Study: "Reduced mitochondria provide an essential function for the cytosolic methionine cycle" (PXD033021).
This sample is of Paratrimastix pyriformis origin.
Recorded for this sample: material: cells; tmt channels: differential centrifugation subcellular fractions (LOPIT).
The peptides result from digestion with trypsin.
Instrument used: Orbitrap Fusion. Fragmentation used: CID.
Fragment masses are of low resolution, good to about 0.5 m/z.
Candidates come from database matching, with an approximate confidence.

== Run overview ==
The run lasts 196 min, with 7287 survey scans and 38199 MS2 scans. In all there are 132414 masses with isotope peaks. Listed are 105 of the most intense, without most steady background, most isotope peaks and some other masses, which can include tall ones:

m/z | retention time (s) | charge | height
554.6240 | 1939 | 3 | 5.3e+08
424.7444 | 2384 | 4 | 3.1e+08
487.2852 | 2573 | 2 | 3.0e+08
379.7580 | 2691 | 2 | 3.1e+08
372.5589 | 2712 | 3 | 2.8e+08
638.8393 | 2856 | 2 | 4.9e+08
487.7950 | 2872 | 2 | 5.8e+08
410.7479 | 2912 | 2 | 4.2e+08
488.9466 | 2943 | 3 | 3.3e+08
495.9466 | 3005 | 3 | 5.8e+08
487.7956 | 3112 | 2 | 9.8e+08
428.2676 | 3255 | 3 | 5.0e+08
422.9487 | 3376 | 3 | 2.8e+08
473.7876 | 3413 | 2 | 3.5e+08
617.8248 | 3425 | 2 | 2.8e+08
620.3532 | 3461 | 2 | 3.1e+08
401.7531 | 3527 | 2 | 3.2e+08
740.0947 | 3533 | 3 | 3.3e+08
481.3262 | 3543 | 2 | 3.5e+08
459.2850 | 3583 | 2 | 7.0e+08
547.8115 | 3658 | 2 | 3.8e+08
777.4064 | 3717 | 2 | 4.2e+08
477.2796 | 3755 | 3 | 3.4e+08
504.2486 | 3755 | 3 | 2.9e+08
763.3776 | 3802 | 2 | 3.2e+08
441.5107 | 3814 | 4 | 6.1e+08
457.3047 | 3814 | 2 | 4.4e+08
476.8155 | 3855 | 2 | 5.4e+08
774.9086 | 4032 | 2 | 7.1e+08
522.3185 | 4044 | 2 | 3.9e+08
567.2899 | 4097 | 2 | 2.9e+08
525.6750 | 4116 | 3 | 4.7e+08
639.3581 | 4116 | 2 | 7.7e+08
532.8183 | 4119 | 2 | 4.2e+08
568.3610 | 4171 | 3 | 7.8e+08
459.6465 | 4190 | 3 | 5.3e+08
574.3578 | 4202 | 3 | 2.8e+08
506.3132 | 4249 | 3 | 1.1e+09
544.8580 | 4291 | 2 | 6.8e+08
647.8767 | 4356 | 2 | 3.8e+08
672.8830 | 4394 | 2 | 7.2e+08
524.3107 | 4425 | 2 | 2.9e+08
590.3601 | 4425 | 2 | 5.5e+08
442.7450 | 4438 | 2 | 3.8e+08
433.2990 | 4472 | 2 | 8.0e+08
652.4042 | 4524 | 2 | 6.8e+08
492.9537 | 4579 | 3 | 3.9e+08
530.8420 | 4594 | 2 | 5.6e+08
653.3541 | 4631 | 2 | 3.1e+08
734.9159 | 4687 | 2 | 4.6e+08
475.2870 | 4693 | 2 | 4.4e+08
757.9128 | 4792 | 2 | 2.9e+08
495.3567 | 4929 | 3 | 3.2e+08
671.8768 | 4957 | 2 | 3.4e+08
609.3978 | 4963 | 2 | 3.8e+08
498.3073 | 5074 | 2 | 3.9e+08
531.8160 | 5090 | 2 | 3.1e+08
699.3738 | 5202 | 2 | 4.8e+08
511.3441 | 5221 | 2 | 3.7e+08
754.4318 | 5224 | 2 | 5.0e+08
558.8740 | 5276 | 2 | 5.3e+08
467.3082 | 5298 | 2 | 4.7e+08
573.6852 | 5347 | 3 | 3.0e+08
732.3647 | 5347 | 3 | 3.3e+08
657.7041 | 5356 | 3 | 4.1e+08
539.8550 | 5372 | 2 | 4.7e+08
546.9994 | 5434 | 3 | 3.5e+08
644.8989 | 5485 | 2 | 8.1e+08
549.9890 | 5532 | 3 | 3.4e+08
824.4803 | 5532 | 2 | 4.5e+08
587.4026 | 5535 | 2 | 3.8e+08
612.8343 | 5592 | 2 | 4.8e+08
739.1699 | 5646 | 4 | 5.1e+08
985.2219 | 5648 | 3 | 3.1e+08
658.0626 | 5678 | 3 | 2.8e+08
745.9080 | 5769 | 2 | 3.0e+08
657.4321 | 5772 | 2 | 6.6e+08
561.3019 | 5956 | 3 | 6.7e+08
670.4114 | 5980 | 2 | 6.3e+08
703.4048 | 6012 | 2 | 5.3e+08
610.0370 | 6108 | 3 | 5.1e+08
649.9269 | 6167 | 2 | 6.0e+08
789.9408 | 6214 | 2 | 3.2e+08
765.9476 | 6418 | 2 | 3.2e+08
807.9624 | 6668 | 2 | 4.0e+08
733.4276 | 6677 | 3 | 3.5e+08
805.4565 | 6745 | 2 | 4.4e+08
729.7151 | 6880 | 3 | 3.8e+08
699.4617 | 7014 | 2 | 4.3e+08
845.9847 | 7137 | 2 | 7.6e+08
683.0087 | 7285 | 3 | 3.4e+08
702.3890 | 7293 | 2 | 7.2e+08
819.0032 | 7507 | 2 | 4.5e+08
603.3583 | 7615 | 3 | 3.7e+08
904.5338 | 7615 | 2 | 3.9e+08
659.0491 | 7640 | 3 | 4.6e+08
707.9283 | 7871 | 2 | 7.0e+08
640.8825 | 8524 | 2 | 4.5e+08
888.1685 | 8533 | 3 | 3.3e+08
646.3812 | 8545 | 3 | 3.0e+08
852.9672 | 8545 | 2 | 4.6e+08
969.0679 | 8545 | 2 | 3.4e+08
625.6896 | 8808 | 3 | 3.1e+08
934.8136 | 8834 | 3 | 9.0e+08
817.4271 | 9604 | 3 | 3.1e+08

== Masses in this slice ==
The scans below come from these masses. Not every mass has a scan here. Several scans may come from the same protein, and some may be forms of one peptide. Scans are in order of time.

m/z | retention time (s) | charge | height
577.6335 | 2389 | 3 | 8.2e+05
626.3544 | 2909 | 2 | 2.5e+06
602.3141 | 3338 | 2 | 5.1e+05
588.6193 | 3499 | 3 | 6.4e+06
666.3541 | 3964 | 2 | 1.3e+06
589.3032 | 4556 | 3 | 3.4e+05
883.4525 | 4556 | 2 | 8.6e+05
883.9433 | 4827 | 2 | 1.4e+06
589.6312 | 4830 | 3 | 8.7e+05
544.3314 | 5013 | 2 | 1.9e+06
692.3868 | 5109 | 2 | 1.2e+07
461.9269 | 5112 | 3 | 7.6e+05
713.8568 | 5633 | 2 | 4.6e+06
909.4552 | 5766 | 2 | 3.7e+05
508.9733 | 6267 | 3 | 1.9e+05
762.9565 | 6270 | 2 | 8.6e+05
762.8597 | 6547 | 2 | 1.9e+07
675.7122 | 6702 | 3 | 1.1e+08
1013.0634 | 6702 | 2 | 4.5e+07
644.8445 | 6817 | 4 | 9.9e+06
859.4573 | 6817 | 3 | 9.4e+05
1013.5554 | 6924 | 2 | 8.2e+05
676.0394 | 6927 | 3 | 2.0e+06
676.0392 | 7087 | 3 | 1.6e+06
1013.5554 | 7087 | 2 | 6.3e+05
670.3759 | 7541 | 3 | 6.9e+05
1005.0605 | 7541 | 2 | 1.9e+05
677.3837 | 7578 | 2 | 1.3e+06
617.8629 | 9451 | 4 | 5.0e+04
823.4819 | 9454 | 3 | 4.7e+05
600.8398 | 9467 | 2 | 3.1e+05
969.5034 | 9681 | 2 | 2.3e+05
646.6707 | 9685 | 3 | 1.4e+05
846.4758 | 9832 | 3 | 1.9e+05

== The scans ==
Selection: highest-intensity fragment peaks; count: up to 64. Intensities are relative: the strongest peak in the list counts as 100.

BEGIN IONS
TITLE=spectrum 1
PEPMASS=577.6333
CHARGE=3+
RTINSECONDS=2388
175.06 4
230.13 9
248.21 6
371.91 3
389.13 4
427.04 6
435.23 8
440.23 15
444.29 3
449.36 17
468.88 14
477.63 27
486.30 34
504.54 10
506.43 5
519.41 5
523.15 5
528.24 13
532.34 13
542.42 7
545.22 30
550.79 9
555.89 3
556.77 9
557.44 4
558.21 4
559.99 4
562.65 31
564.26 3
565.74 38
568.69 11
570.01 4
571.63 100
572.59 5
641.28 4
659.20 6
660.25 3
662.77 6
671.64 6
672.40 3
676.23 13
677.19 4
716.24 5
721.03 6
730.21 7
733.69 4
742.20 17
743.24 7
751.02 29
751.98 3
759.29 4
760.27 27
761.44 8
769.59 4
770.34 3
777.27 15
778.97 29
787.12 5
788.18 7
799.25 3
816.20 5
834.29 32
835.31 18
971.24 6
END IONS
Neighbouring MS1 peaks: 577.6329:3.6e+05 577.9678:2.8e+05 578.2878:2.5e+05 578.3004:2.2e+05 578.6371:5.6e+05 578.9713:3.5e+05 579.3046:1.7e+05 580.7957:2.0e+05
Marked peaks:
p-H2O^3+: 571.63
y9^2+: 486.30
y8: 834.29
b13^2+: 778.97
b5: 760.27
y8 13C: 835.31
b6^2+: 449.36
b5-H2O: 742.20
y7: 777.27
b7-H2O^2+: 468.88
y6: 676.23
b9^2+: 556.77
b5 13C: 761.44
y9: 971.24
b3: 558.21
y1: 175.06
y6 13C: 677.19
b4-H2O: 641.28
b2: 444.29
Possible identities:
- [+229.1629]-TINTTHGTGTEVDR	99%
Source protein: Long-chain primary alcohol dehydrogenase AdhA (PAPYR_3614, A0ABQ8UM26)

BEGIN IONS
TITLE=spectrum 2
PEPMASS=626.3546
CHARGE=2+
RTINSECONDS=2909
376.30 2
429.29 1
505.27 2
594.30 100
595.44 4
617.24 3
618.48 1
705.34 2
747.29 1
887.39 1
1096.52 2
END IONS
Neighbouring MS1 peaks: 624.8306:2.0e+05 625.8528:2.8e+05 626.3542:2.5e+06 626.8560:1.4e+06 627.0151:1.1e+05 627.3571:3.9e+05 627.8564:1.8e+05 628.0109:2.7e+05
Marked peaks:
y2: 505.27
y1: 376.30
b5: 747.29
Possible identities:
- [+229.1629]-AM[+15.9949]VAEEK[+229.1629]	90%
Source protein: Long-chain primary alcohol dehydrogenase AdhA (PAPYR_3614, A0ABQ8UM26)

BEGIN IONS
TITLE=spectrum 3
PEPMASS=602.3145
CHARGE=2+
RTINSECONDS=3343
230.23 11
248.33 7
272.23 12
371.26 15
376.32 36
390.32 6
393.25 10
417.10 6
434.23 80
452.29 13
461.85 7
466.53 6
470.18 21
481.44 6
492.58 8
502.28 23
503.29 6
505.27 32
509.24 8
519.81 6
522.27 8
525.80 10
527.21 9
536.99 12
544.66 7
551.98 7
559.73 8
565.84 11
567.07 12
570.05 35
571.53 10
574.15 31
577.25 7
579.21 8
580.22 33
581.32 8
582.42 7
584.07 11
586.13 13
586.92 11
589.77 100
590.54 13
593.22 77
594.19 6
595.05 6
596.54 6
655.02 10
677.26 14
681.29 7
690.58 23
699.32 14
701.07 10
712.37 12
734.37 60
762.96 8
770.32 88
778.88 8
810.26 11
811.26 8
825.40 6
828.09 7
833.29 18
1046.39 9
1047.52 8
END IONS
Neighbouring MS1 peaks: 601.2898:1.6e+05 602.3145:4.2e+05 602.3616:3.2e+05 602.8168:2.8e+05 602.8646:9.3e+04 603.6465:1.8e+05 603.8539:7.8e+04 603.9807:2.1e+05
Marked peaks:
b4: 770.32
y4: 434.23
p-H2O^2+: 593.22
y6: 712.37
b1: 393.25
y4-NH3: 417.10
Possible identities:
- [+229.1629]-YVYDTSAR	90%
Source protein: Kinesin-like protein (PAPYR_2194, A0ABQ8UR08)

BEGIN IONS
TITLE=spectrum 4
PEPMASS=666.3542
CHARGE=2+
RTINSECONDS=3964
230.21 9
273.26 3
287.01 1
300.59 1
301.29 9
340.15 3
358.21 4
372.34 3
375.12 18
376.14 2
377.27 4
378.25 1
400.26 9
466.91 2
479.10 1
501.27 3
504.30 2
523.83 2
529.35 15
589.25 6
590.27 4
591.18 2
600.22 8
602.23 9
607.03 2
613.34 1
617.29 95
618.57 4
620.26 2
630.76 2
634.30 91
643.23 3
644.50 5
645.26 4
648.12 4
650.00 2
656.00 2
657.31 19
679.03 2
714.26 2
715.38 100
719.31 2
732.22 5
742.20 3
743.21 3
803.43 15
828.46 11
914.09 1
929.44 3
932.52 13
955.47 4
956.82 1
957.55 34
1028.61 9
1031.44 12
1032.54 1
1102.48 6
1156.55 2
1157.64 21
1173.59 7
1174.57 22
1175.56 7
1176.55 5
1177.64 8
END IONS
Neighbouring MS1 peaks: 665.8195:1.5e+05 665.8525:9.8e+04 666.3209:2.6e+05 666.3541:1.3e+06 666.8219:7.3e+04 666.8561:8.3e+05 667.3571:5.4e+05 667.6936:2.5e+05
Marked peaks:
b5: 715.38
y5: 617.29
b7: 957.55
b9: 1157.64
p-H2O^2+: 657.31
y3: 375.12
y7: 803.43
b3: 529.35
y8: 932.52
y9: 1031.44
b6: 828.46
b1: 301.29
b2: 400.26
b8: 1028.61
y6: 732.22
a1: 273.26
a2: 372.34
a3: 501.27
a7: 929.44
y4: 504.30
y3 13C: 376.14
y9 13C: 1032.54
Possible identities:
- [+229.1629]-AVEADLEAER	99%
Source protein: Uncharacterized protein (PAPYR_3701, A0ABQ8USG5)

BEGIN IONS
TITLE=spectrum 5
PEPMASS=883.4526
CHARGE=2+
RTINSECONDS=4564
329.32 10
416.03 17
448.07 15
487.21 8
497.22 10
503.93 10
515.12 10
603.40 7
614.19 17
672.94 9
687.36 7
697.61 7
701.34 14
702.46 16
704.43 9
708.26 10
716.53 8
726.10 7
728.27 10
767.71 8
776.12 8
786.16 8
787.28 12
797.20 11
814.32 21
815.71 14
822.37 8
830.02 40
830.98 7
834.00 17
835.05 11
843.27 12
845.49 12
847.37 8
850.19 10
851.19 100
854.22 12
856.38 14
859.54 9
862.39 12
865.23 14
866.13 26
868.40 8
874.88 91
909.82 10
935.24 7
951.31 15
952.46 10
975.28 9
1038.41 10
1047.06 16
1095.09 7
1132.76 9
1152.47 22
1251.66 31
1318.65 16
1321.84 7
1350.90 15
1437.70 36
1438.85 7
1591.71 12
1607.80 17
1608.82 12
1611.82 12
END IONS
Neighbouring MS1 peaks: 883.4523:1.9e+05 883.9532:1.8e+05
Marked peaks:
p-H2O^2+: 874.88
y13: 1437.70
y11: 1251.66
y10: 1152.47
b2: 416.03
b4: 614.19
b10: 1318.65
y8: 951.31
y4: 448.07
b6: 815.71
b13: 1591.71
b1: 329.32
b3: 515.12
b3-H2O: 497.22
y8 13C: 952.46
y9: 1038.41
b5: 728.27
a3: 487.21
y13 13C: 1438.85
Possible identities:
- [+229.1629]-VSVVNSC[+57.0215]TLESGER	99%
Source protein: Membrane protein (PAPYR_5999, A0ABQ8ULF5)

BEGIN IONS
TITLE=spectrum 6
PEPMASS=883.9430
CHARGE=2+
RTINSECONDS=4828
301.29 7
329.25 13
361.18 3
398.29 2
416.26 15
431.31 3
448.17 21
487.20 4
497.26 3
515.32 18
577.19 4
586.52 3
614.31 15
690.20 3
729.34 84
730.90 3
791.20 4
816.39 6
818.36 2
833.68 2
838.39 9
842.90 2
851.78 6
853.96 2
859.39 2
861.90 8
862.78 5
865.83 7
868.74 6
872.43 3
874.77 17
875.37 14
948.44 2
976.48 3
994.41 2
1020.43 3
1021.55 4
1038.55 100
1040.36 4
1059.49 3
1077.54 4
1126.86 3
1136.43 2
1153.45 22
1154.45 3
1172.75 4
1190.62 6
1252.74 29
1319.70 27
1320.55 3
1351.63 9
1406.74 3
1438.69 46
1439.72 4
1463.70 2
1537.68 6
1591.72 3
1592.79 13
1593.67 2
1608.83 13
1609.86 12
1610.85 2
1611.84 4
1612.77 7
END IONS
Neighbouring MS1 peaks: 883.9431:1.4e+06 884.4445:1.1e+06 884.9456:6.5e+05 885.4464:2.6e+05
Compared with scan 5, this peptide measures about 0.98 Da heavier. Recurring here: that scan's b1, b2, b3, b4, y4 and y9.
Marked peaks:
y9: 1038.55
b5: 729.34
y13: 1438.69
y11: 1252.74
b10: 1319.70
y10: 1153.45
y4: 448.17
b3: 515.32
p-H2O^2+: 874.77
b2: 416.26
b4: 614.31
b1: 329.25
b13: 1592.79
y12: 1351.63
a1: 301.29
b6: 816.39
b9: 1190.62
y13 13C: 1439.72
b9-H2O: 1172.75
b8: 1077.54
b7: 976.48
b3-H2O: 497.26
a4: 586.52
y6: 690.20
b11: 1406.74
b10 13C: 1320.55
b8-H2O: 1059.49
y10 13C: 1154.45
y9-H2O: 1020.43
y3: 361.18
b13 13C: 1593.67
y10-NH3: 1136.43
b12: 1463.70
b2-H2O: 398.29
Possible identities:
- [+229.1629]-VSVVN[+0.9840]SC[+57.0215]TLESGER	99%
Source protein: Membrane protein (PAPYR_5999, A0ABQ8ULF5)

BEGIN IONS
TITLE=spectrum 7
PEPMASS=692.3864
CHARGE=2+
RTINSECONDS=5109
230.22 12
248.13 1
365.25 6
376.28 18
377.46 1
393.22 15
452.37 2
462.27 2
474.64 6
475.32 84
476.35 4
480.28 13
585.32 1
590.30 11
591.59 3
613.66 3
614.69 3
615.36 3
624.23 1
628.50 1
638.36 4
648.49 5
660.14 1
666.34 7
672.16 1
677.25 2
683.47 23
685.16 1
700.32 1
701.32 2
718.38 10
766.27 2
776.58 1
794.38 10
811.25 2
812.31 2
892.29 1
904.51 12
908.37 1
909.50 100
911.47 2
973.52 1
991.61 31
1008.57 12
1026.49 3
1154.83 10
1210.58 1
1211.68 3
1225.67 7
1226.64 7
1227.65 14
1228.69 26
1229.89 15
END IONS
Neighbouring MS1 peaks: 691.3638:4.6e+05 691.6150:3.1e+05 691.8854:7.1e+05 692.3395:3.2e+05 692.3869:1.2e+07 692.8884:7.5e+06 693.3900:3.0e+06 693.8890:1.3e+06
Marked peaks:
b5: 909.50
y2: 475.32
y6: 991.61
p-H2O^2+: 683.47
y1: 376.28
b1: 393.22
b2: 480.28
b6: 1008.57
y5: 904.51
y3: 590.30
b4: 794.38
y4: 718.38
b3: 666.34
a1: 365.25
b3-H2O: 648.49
y2 13C: 476.35
a3: 638.36
a2: 452.37
b2-H2O: 462.27
y1 13C: 377.46
Possible identities:
- [+229.1629]-YSWQDVK[+229.1629]	99%
Source protein: Serine/arginine-rich splicing factor 4 (PAPYR_10565, A0ABQ8U5N9)

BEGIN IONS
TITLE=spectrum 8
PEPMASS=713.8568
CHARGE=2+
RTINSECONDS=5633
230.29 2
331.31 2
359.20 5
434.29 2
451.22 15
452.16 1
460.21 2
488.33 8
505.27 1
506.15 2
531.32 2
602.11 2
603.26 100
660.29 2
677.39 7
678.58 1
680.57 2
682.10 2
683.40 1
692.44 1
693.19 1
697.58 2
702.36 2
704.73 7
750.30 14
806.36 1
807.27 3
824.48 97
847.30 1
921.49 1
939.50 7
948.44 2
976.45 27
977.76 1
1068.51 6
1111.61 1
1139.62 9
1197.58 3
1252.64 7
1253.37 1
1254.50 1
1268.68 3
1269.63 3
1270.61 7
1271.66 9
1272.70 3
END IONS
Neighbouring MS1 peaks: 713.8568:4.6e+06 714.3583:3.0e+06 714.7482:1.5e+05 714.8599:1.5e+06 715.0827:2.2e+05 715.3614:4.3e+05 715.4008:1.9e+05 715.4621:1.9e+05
Marked peaks:
b3: 603.26
y6: 824.48
b6: 976.45
y3: 451.22
b4: 750.30
b7: 1139.62
b2: 488.33
y5: 677.39
y7: 939.50
b8: 1252.64
y8: 1068.51
b1: 359.20
y3-NH3: 434.29
y5-NH3: 660.29
a2: 460.21
a1: 331.31
y5 13C: 678.58
y7-H2O: 921.49
y3 13C: 452.16
Possible identities:
- [+229.1629]-EEDFPEYLR	99%
Source protein: Long-chain primary alcohol dehydrogenase AdhA (PAPYR_3614, A0ABQ8UM26)

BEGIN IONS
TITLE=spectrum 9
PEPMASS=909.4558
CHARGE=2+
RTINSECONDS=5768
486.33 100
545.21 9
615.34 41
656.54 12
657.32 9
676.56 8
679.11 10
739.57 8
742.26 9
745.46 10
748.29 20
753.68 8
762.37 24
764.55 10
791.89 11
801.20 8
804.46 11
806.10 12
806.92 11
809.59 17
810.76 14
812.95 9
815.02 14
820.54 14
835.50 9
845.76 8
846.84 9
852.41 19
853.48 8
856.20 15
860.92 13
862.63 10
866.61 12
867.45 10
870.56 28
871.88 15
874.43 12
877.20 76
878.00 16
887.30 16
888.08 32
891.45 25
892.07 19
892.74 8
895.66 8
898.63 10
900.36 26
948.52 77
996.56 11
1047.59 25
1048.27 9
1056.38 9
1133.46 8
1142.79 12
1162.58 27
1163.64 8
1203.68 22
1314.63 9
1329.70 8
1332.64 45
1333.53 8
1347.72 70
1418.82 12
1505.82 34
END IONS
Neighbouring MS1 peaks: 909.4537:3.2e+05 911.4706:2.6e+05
Marked peaks: -
Possible identities: not identified

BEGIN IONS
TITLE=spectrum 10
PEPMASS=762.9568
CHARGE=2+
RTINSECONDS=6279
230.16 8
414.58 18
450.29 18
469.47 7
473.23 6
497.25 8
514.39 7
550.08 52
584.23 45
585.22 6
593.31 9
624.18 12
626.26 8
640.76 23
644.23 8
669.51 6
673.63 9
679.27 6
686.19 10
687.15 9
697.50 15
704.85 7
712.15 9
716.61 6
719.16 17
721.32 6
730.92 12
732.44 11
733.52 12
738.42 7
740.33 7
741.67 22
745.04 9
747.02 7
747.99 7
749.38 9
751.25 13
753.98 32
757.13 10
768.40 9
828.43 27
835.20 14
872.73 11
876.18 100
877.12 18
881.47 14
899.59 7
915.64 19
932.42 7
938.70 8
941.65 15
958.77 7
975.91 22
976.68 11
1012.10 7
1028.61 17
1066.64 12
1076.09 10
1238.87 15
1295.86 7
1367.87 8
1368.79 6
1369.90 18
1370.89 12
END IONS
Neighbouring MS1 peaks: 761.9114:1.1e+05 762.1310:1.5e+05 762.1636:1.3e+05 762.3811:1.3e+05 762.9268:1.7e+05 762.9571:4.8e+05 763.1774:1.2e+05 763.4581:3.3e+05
Marked peaks:
b4: 584.23
p-H2O^2+: 753.98
y8: 828.43
y10: 1028.61
b5: 697.50
y12: 1238.87
y9: 941.65
b7: 881.47
b9: 1066.64
b6: 768.40
y6: 644.23
b8: 938.70
b3: 497.25
y7-NH3: 740.33
a3: 469.47
b5-H2O: 679.27
b4 13C: 585.22
a5: 669.51
Possible identities:
- [+229.1629]-GPLSIALGQQVGR	99%
Source protein: Long-chain primary alcohol dehydrogenase AdhA (PAPYR_3614, A0ABQ8UM26)

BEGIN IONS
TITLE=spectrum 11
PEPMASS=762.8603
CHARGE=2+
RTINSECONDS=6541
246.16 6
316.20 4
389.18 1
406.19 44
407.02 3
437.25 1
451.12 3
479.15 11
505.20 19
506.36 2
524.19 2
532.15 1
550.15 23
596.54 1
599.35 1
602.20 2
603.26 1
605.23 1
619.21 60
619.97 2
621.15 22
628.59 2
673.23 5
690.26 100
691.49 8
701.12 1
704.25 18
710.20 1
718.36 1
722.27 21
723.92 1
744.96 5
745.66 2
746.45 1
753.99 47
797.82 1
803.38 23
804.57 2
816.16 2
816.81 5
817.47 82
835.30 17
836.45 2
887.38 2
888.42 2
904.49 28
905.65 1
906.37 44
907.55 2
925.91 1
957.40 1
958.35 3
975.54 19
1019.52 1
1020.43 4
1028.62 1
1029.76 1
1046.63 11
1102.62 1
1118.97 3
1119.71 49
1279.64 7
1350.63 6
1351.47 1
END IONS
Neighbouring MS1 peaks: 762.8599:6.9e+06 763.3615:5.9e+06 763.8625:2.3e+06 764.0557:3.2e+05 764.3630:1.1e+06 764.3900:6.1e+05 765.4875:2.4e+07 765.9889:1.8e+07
Marked peaks:
y6: 690.26
b8-H2O: 817.47
y5: 619.21
b11: 1119.71
p-H2O^2+: 753.99
b9: 906.37
y3: 406.19
y8: 904.49
y7: 803.38
b5: 550.15
b6: 621.15
b7: 722.27
y9: 975.54
y4: 505.20
b7-H2O: 704.25
b8: 835.30
b4: 479.15
y10: 1046.63
b12: 1279.64
b13: 1350.63
y2: 246.16
y6-NH3: 673.23
b10: 1020.43
b3: 316.20
y9-NH3: 958.35
y3 13C: 407.02
a4: 451.12
b8 13C: 836.45
b9 13C: 907.55
y8-NH3: 887.38
y5-NH3: 602.20
y7 13C: 804.57
y4 13C: 506.36
y8 13C: 905.65
b13 13C: 1351.47
Possible identities:
- [+42.0106]-SADYAATLANVC[+57.0215]AR	99%
Source protein: Long-chain primary alcohol dehydrogenase AdhA (PAPYR_3614, A0ABQ8UM26)

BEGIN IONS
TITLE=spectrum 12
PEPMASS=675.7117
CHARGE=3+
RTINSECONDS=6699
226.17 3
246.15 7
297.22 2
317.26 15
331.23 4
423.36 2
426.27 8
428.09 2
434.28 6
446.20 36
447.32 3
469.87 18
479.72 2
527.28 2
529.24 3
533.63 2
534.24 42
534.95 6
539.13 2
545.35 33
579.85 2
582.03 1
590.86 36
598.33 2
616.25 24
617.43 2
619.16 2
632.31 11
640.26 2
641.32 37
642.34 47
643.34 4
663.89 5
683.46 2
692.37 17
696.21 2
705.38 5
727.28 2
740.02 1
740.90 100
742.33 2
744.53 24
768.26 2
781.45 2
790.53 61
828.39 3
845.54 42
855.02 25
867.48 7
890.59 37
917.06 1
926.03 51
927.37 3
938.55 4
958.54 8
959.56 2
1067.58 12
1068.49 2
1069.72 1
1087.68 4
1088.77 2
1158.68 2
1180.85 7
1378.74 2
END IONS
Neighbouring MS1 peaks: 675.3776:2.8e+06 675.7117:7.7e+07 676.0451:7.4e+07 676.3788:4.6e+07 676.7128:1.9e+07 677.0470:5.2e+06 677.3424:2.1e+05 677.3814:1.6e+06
Marked peaks:
b12^2+: 740.90
b13^2+: 790.53
b16^2+: 926.03
b4: 642.34
b8^2+: 534.24
y8: 845.54
b15^2+: 890.59
b10^2+: 641.32
y4: 446.20
b9^2+: 590.86
y5: 545.35
b14^2+: 855.02
y7: 744.53
y6: 616.25
b7^2+: 469.87
y13^2+: 692.37
y3: 317.26
b8: 1067.58
b10-H2O^2+: 632.31
y9: 958.54
b6: 867.48
y2: 246.15
b9: 1180.85
b11^2+: 705.38
b4 13C: 643.34
b7: 938.55
y10: 1087.68
b1: 331.23
b3: 529.24
y8-NH3: 828.39
y4 13C: 447.32
y6-H2O: 598.33
y6 13C: 617.43
y11: 1158.68
b8 13C: 1068.49
y5-H2O: 527.28
y8^2+: 423.36
y10 13C: 1088.77
y9 13C: 959.56
Possible identities:
- [+229.1629]-TPTLPQAEITQAVEAAR	99%
Source protein: Membrane protein (PAPYR_5999, A0ABQ8ULF5)

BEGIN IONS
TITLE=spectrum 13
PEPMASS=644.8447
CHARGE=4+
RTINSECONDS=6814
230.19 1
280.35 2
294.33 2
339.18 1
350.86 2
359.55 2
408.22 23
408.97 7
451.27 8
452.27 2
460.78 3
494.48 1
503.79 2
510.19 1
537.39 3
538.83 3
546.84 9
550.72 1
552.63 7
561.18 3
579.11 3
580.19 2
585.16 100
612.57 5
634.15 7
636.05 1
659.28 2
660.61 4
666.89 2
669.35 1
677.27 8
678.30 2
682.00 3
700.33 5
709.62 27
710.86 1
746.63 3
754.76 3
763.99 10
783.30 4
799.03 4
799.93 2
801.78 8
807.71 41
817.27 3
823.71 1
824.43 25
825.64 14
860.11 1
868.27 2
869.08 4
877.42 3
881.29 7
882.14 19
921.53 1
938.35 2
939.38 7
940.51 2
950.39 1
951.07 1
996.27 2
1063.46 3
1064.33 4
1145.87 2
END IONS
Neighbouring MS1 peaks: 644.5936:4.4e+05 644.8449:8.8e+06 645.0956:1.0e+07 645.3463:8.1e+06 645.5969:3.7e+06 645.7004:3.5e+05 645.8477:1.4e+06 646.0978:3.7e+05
Against scan 8, this peptide measures about 1149.65 Da heavier. Recurring here: scan 8's y3, y6 and y7.
Marked peaks:
b11^3+: 585.16
b14^3+: 709.62
y6: 824.43
b3^2+: 408.22
b15^3+: 763.99
b10^3+: 546.84
y3: 451.27
y7: 939.38
y14^2+: 881.29
b2: 700.33
b6^2+: 538.83
b14^2+: 1063.46
b2^2+: 350.86
y3 13C: 452.27
y7 13C: 940.51
Possible identities:
- [+229.1629]-K[+229.1629]LDGFGFREEDFPEYLR	99%
Source protein: Long-chain primary alcohol dehydrogenase AdhA (PAPYR_3614, A0ABQ8UM26)

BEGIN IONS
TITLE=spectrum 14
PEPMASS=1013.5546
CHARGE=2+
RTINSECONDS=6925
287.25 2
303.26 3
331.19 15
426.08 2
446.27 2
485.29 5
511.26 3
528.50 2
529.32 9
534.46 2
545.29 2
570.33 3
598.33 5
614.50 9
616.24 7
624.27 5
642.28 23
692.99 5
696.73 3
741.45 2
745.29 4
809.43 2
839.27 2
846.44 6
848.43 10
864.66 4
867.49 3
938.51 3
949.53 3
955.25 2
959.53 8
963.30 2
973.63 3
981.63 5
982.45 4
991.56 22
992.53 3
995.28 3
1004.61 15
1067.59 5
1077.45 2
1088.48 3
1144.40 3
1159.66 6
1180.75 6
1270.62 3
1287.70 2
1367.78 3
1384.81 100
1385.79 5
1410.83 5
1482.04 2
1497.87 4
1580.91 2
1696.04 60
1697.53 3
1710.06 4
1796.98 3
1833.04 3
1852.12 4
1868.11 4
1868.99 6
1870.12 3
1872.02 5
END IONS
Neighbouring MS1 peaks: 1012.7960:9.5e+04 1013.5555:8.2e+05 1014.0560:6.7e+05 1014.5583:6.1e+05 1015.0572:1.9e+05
Relative to scan 12, the neutral mass is about 0.98 Da heavier. Shared peaks include that scan's b4, b6, b7, b8, b9, y4, y5 and y6.
Marked peaks:
y13: 1384.81
y16: 1696.04
b4: 642.28
p-H2O^2+: 1004.61
b1: 331.19
y16^2+: 848.43
b3: 529.32
a4: 614.50
y9: 959.53
y6: 616.24
y11: 1159.66
y8: 846.44
b9: 1180.75
b11: 1410.83
y6-H2O: 598.33
y13 13C: 1385.79
b4-H2O: 624.27
b8: 1067.59
y13^2+: 692.99
y7: 745.29
y14: 1497.87
b16: 1852.12
b14: 1710.06
b6: 867.49
b3-H2O: 511.26
b7: 938.51
a1: 303.26
y12-NH3: 1270.62
y10: 1088.48
y13-NH3: 1367.78
y5: 545.29
y12: 1287.70
y4: 446.27
Possible identities:
- [+229.1629]-TPTLPQAEITQ[+0.9840]AVEAAR	99%
Source protein: Membrane protein (PAPYR_5999, A0ABQ8ULF5)

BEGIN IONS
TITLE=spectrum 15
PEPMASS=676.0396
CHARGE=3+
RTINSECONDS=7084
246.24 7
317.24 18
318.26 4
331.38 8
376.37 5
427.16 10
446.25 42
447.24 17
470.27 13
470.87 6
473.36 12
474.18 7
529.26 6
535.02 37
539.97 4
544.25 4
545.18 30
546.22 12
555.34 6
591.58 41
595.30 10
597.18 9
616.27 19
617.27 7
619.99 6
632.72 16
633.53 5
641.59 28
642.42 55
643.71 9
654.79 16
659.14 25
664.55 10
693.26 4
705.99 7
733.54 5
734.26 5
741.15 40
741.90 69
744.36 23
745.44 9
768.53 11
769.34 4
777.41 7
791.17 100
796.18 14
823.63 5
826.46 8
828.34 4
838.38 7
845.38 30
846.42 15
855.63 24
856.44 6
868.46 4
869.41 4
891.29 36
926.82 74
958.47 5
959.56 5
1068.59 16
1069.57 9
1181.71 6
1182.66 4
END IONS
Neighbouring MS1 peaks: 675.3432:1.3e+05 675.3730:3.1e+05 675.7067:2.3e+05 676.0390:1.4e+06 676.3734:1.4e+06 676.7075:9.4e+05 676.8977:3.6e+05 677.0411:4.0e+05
Same neutral mass as scan 14, in a different charge state, but 3 min later. A modification may sit on another residue here, which would move the fragments between the two sites. Shared peaks include that scan's b3, b4, y4, y5 and y6.
Marked peaks:
b13^2+: 791.17
b16^2+: 926.82
b12^2+: 741.90
b4: 642.42
y4: 446.25
b9^2+: 591.58
b8^2+: 535.02
b15^2+: 891.29
y5: 545.18
y8: 845.38
b14^2+: 855.63
y7: 744.36
y6: 616.27
y3: 317.24
y4 13C: 447.24
b8: 1068.59
y8 13C: 846.42
b7^2+: 470.27
y5 13C: 546.22
y7 13C: 745.44
b8 13C: 1069.57
y6 13C: 617.27
y2: 246.24
b11^2+: 705.99
b9: 1181.71
b3: 529.26
y9: 958.47
y10^2+: 544.25
b6: 868.46
b9 13C: 1182.66
Possible identities:
- [+229.1629]-TPTLPQ[+0.9840]AEITQAVEAAR	95%
Source protein: Membrane protein (PAPYR_5999, A0ABQ8ULF5)

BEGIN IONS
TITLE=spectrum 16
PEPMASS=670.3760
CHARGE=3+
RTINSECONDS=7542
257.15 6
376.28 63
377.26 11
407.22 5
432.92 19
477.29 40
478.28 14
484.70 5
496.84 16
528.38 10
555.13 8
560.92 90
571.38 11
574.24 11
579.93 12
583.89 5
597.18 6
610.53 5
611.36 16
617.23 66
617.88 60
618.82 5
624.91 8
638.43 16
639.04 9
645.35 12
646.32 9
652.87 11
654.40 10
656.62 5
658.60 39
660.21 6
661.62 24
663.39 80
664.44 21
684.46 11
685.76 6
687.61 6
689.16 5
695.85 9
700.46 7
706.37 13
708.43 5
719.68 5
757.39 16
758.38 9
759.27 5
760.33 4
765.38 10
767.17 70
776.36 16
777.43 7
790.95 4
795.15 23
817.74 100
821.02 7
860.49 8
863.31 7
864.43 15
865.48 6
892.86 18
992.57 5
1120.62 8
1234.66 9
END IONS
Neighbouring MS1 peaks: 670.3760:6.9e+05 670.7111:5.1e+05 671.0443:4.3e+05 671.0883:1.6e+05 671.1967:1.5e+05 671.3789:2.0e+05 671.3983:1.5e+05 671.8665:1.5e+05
Marked peaks:
b12^2+: 817.74
b8^2+: 560.92
y3: 663.39
b11^2+: 767.17
b9^2+: 617.23
y1: 376.28
y2: 477.29
y3 13C: 664.44
b6^2+: 432.92
b7^2+: 496.84
y4: 776.36
b6: 864.43
y2 13C: 478.28
y3-H2O: 645.35
y1 13C: 377.26
b5: 765.38
b8: 1120.62
y4 13C: 777.43
b6 13C: 865.48
b7: 992.57
Possible identities:
- [+229.1629]-AQ[+0.9840]GYDVQQLIWTK[+229.1629]	90%
Source protein: Membrane protein (PAPYR_5999, A0ABQ8ULF5)

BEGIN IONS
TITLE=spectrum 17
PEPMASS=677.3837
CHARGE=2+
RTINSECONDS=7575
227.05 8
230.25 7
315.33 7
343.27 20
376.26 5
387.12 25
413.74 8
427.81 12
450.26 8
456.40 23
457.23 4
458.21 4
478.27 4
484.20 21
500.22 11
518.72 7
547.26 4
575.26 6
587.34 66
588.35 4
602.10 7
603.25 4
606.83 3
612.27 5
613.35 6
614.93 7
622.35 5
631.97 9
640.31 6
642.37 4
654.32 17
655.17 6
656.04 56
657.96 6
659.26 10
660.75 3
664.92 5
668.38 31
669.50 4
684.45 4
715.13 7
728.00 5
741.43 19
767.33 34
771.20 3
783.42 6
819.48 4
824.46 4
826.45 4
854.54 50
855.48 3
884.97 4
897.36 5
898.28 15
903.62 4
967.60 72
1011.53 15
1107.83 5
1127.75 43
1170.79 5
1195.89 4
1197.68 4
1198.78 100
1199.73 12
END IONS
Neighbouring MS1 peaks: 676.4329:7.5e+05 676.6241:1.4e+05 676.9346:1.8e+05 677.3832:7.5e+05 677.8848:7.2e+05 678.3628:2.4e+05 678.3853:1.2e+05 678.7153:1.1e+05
Marked peaks:
b9: 1198.78
b7: 967.60
b3: 587.34
b6: 854.54
b8: 1127.75
y7: 767.33
p-H2O^2+: 668.38
y3: 387.12
b2: 456.40
b1: 343.27
b5: 741.43
y9: 1011.53
y8: 898.28
b9 13C: 1199.73
y4: 500.22
y2: 227.05
a1: 315.33
y5: 613.35
b4: 684.45
b3 13C: 588.35
b2 13C: 457.23
b6 13C: 855.48
Possible identities:
- [+229.1629]-LIMPGLIC[+57.0215]AH	99%
Source protein: Amidohydrolase family protein (PAPYR_5732, A0ABQ8UP84)

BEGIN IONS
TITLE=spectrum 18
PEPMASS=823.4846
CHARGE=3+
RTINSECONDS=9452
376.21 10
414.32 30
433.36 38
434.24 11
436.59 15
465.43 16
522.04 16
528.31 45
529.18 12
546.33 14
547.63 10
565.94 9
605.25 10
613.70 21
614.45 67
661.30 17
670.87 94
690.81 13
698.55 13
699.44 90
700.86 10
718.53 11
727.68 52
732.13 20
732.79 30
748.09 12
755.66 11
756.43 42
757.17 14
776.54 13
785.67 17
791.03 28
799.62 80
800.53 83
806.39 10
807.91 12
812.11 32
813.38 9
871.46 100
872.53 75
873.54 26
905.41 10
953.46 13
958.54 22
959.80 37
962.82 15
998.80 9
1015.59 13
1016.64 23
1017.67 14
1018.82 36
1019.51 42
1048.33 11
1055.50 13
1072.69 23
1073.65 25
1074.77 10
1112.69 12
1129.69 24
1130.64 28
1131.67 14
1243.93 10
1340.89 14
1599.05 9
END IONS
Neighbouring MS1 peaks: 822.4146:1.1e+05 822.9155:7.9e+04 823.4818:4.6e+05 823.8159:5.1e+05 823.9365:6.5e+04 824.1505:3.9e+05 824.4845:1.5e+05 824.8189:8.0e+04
Marked peaks:
y6: 871.46
b10^2+: 670.87
b14^2+: 799.62
b12^2+: 727.68
b3: 528.31
b13^2+: 756.43
y2: 433.36
b18^2+: 1018.82
b2: 414.32
y10: 1129.69
y9: 1072.69
y7: 958.54
y4 or b10-H2O^2+: 661.30
b6^2+: 465.43
y6^2+: 436.59
y3: 546.33
y8: 1015.59
b3 13C: 529.18
y10-NH3: 1112.69
y2 13C: 434.24
b12-H2O^2+: 718.53
y1: 376.21
Possible identities:
- [+229.1629]-ALNPNW[+3.9949]ILAIGGGSPIDLGK[+229.1629]	85%
- something unlisted	15%
Source protein: Long-chain primary alcohol dehydrogenase AdhA (PAPYR_3614, A0ABQ8UM26)

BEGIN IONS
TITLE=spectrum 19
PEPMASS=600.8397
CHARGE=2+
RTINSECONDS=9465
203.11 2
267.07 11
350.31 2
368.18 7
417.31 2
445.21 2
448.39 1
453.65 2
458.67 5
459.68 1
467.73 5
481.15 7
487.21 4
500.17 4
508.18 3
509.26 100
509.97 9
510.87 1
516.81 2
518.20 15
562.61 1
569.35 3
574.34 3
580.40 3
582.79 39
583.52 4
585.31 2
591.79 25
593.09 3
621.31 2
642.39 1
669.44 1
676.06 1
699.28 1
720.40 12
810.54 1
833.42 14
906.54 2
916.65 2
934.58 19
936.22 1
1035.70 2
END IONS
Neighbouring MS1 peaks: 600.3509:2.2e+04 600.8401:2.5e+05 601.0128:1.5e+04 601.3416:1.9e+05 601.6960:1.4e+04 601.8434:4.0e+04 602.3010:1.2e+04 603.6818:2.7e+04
Marked peaks:
p-H2O^2+: 591.79
b6: 934.58
b5: 833.42
b4: 720.40
y2: 267.07
y3: 368.18
y4: 481.15
y5: 580.40
b2: 508.18
b6-H2O: 916.65
Possible identities:
- [+229.1629]-YDLVLTTF	99%
Source protein: SNF2 N-terminal domain-containing protein (PAPYR_5835, A0ABQ8UGS4)

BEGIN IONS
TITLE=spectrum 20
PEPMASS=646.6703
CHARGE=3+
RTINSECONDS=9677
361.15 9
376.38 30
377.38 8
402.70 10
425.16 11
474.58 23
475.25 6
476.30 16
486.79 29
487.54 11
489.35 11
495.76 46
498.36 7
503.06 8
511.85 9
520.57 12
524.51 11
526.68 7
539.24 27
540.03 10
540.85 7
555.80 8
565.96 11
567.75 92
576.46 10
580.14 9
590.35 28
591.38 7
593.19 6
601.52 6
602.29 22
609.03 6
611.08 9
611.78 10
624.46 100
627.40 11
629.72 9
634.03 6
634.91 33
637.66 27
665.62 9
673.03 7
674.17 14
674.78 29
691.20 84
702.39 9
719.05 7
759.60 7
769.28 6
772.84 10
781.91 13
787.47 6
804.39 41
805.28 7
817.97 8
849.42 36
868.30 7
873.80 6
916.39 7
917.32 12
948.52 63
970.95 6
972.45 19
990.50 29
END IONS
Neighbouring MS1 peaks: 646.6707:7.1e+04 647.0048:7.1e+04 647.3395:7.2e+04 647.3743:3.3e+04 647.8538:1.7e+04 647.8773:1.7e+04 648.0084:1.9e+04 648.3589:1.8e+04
Marked peaks:
b8^2+: 624.46
b7^2+: 567.75
y6: 691.20
b6: 948.52
y8^2+: 495.76
y7: 804.39
b5: 849.42
y8: 990.50
y5: 590.35
y4: 476.30
y7^2+: 402.70
b4: 702.39
y3: 361.15
b12^2+: 817.97
y7 13C: 805.28
y5 13C: 591.38
Possible identities:
- [+229.1629]-IPFDFVWLTNDGER	99%
Source protein: Uncharacterized protein (PAPYR_9411, A0ABQ8U8G1)

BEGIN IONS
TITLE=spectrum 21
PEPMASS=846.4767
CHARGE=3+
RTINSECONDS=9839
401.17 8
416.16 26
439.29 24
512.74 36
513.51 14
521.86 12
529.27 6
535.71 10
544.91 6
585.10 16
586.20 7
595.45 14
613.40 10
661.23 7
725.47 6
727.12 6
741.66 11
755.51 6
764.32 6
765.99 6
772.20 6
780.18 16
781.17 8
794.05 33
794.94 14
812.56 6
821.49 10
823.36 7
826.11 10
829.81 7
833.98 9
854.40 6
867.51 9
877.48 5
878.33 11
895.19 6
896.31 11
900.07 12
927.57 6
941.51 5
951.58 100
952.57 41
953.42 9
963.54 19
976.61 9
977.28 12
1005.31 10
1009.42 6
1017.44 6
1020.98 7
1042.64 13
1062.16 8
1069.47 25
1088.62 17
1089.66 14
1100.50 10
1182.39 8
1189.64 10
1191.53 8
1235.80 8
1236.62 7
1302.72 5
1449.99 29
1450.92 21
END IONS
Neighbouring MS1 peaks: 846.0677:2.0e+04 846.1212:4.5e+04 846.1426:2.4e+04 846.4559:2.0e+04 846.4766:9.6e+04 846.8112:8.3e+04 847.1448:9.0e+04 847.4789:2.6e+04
Marked peaks:
y9: 951.58
y9 13C: 952.57
b12^2+: 794.05
b11: 1449.99
b2: 416.16
b18^2+: 1069.47
b11 13C: 1450.92
y10: 1088.62
y10 13C: 1089.66
y5-H2O or b9^2+: 595.45
b8: 1042.64
y7: 741.66
b9: 1189.64
y5: 613.40
y18^2+: 1005.31
a7: 867.51
b20^2+: 1182.39
y11: 1235.80
y3: 401.17
y11 13C: 1236.62
b15^2+: 927.57
b11^2+: 725.47
y8: 854.40
b3: 529.27
y10^2+: 544.91
b7-H2O: 877.48
b10: 1302.72
Possible identities:
- [+229.1629]-ADLPPATFFLFHPLGAPDLLR	99%
Source protein: SNF2 N-terminal domain-containing protein (PAPYR_5835, A0ABQ8UGS4)

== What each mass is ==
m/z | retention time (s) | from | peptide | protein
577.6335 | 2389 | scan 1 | [+229.1629]-TINTTHGTGTEVDR | Long-chain primary alcohol dehydrogenase AdhA (A0ABQ8UM26)
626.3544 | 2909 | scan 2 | [+229.1629]-AM[+15.9949]VAEEK[+229.1629] | Long-chain primary alcohol dehydrogenase AdhA (A0ABQ8UM26)
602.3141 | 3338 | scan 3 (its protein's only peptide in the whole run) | [+229.1629]-YVYDTSAR | Kinesin-like protein (A0ABQ8UR08) (rests on one peptide)
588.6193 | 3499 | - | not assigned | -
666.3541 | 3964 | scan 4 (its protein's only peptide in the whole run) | [+229.1629]-AVEADLEAER | Uncharacterized protein (A0ABQ8USG5) (rests on one peptide)
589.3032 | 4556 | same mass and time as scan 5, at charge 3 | [+229.1629]-VSVVNSC[+57.0215]TLESGER | Membrane protein (A0ABQ8ULF5)
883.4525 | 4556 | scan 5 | [+229.1629]-VSVVNSC[+57.0215]TLESGER | Membrane protein (A0ABQ8ULF5)
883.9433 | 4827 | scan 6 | [+229.1629]-VSVVN[+0.9840]SC[+57.0215]TLESGER | Membrane protein (A0ABQ8ULF5)
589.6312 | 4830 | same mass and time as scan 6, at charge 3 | [+229.1629]-VSVVN[+0.9840]SC[+57.0215]TLESGER | Membrane protein (A0ABQ8ULF5)
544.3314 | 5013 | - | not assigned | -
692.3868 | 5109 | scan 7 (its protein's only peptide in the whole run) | [+229.1629]-YSWQDVK[+229.1629] | Serine/arginine-rich splicing factor 4 (A0ABQ8U5N9) (rests on one peptide)
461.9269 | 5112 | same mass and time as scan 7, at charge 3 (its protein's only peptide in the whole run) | [+229.1629]-YSWQDVK[+229.1629] | Serine/arginine-rich splicing factor 4 (A0ABQ8U5N9) (rests on one peptide)
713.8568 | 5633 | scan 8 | [+229.1629]-EEDFPEYLR | Long-chain primary alcohol dehydrogenase AdhA (A0ABQ8UM26)
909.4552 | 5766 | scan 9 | not assigned | -
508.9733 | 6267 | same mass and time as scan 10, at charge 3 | [+229.1629]-GPLSIALGQQVGR | Long-chain primary alcohol dehydrogenase AdhA (A0ABQ8UM26)
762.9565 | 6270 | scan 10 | [+229.1629]-GPLSIALGQQVGR | Long-chain primary alcohol dehydrogenase AdhA (A0ABQ8UM26)
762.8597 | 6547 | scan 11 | [+42.0106]-SADYAATLANVC[+57.0215]AR | Long-chain primary alcohol dehydrogenase AdhA (A0ABQ8UM26)
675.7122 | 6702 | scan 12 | [+229.1629]-TPTLPQAEITQAVEAAR | Membrane protein (A0ABQ8ULF5)
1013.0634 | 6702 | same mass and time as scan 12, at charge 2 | [+229.1629]-TPTLPQAEITQAVEAAR | Membrane protein (A0ABQ8ULF5)
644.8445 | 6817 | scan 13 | [+229.1629]-K[+229.1629]LDGFGFREEDFPEYLR | Long-chain primary alcohol dehydrogenase AdhA (A0ABQ8UM26)
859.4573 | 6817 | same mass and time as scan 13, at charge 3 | [+229.1629]-K[+229.1629]LDGFGFREEDFPEYLR | Long-chain primary alcohol dehydrogenase AdhA (A0ABQ8UM26)
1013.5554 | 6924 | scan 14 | [+229.1629]-TPTLPQAEITQ[+0.9840]AVEAAR | Membrane protein (A0ABQ8ULF5)
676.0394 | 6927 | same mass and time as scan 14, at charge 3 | [+229.1629]-TPTLPQAEITQ[+0.9840]AVEAAR | Membrane protein (A0ABQ8ULF5)
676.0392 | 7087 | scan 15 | [+229.1629]-TPTLPQ[+0.9840]AEITQAVEAAR | Membrane protein (A0ABQ8ULF5)
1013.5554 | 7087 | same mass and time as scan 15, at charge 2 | [+229.1629]-TPTLPQ[+0.9840]AEITQAVEAAR | Membrane protein (A0ABQ8ULF5)
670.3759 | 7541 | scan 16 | [+229.1629]-AQ[+0.9840]GYDVQQLIWTK[+229.1629] | Membrane protein (A0ABQ8ULF5)
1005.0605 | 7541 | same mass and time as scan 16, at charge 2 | [+229.1629]-AQ[+0.9840]GYDVQQLIWTK[+229.1629] | Membrane protein (A0ABQ8ULF5)
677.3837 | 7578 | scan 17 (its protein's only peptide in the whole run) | [+229.1629]-LIMPGLIC[+57.0215]AH | Amidohydrolase family protein (A0ABQ8UP84) (rests on one peptide)
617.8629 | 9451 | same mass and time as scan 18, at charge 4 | [+229.1629]-ALNPNW[+3.9949]ILAIGGGSPIDLGK[+229.1629] | Long-chain primary alcohol dehydrogenase AdhA (A0ABQ8UM26)
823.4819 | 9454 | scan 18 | [+229.1629]-ALNPNW[+3.9949]ILAIGGGSPIDLGK[+229.1629] | Long-chain primary alcohol dehydrogenase AdhA (A0ABQ8UM26)
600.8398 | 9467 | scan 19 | [+229.1629]-YDLVLTTF | SNF2 N-terminal domain-containing protein (A0ABQ8UGS4)
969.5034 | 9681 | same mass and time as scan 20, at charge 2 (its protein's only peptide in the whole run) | [+229.1629]-IPFDFVWLTNDGER | Uncharacterized protein (A0ABQ8U8G1) (rests on one peptide)
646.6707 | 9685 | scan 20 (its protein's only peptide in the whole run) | [+229.1629]-IPFDFVWLTNDGER | Uncharacterized protein (A0ABQ8U8G1) (rests on one peptide)
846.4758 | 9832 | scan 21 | [+229.1629]-ADLPPATFFLFHPLGAPDLLR | SNF2 N-terminal domain-containing protein (A0ABQ8UGS4)

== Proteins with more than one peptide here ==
- Scans 1, 2, 8, 10, 11, 13 and 18: 7 peptides of Long-chain primary alcohol dehydrogenase AdhA (PAPYR_3614, A0ABQ8UM26). These scans cover residues 2-15, 50-56, 112-131, 162-175, 236-248 and 365-381 of its 420 residues.
- Scans 5, 6, 12, 14, 15 and 16: 3 peptides of Membrane protein (PAPYR_5999, A0ABQ8ULF5). These scans cover residues 162-175 and 233-262 of its 269 residues.
- Scans 19 and 21: 2 peptides of SNF2 N-terminal domain-containing protein (PAPYR_5835, A0ABQ8UGS4). These scans cover residues 202-222 and 1007-1014 of its 1322 residues.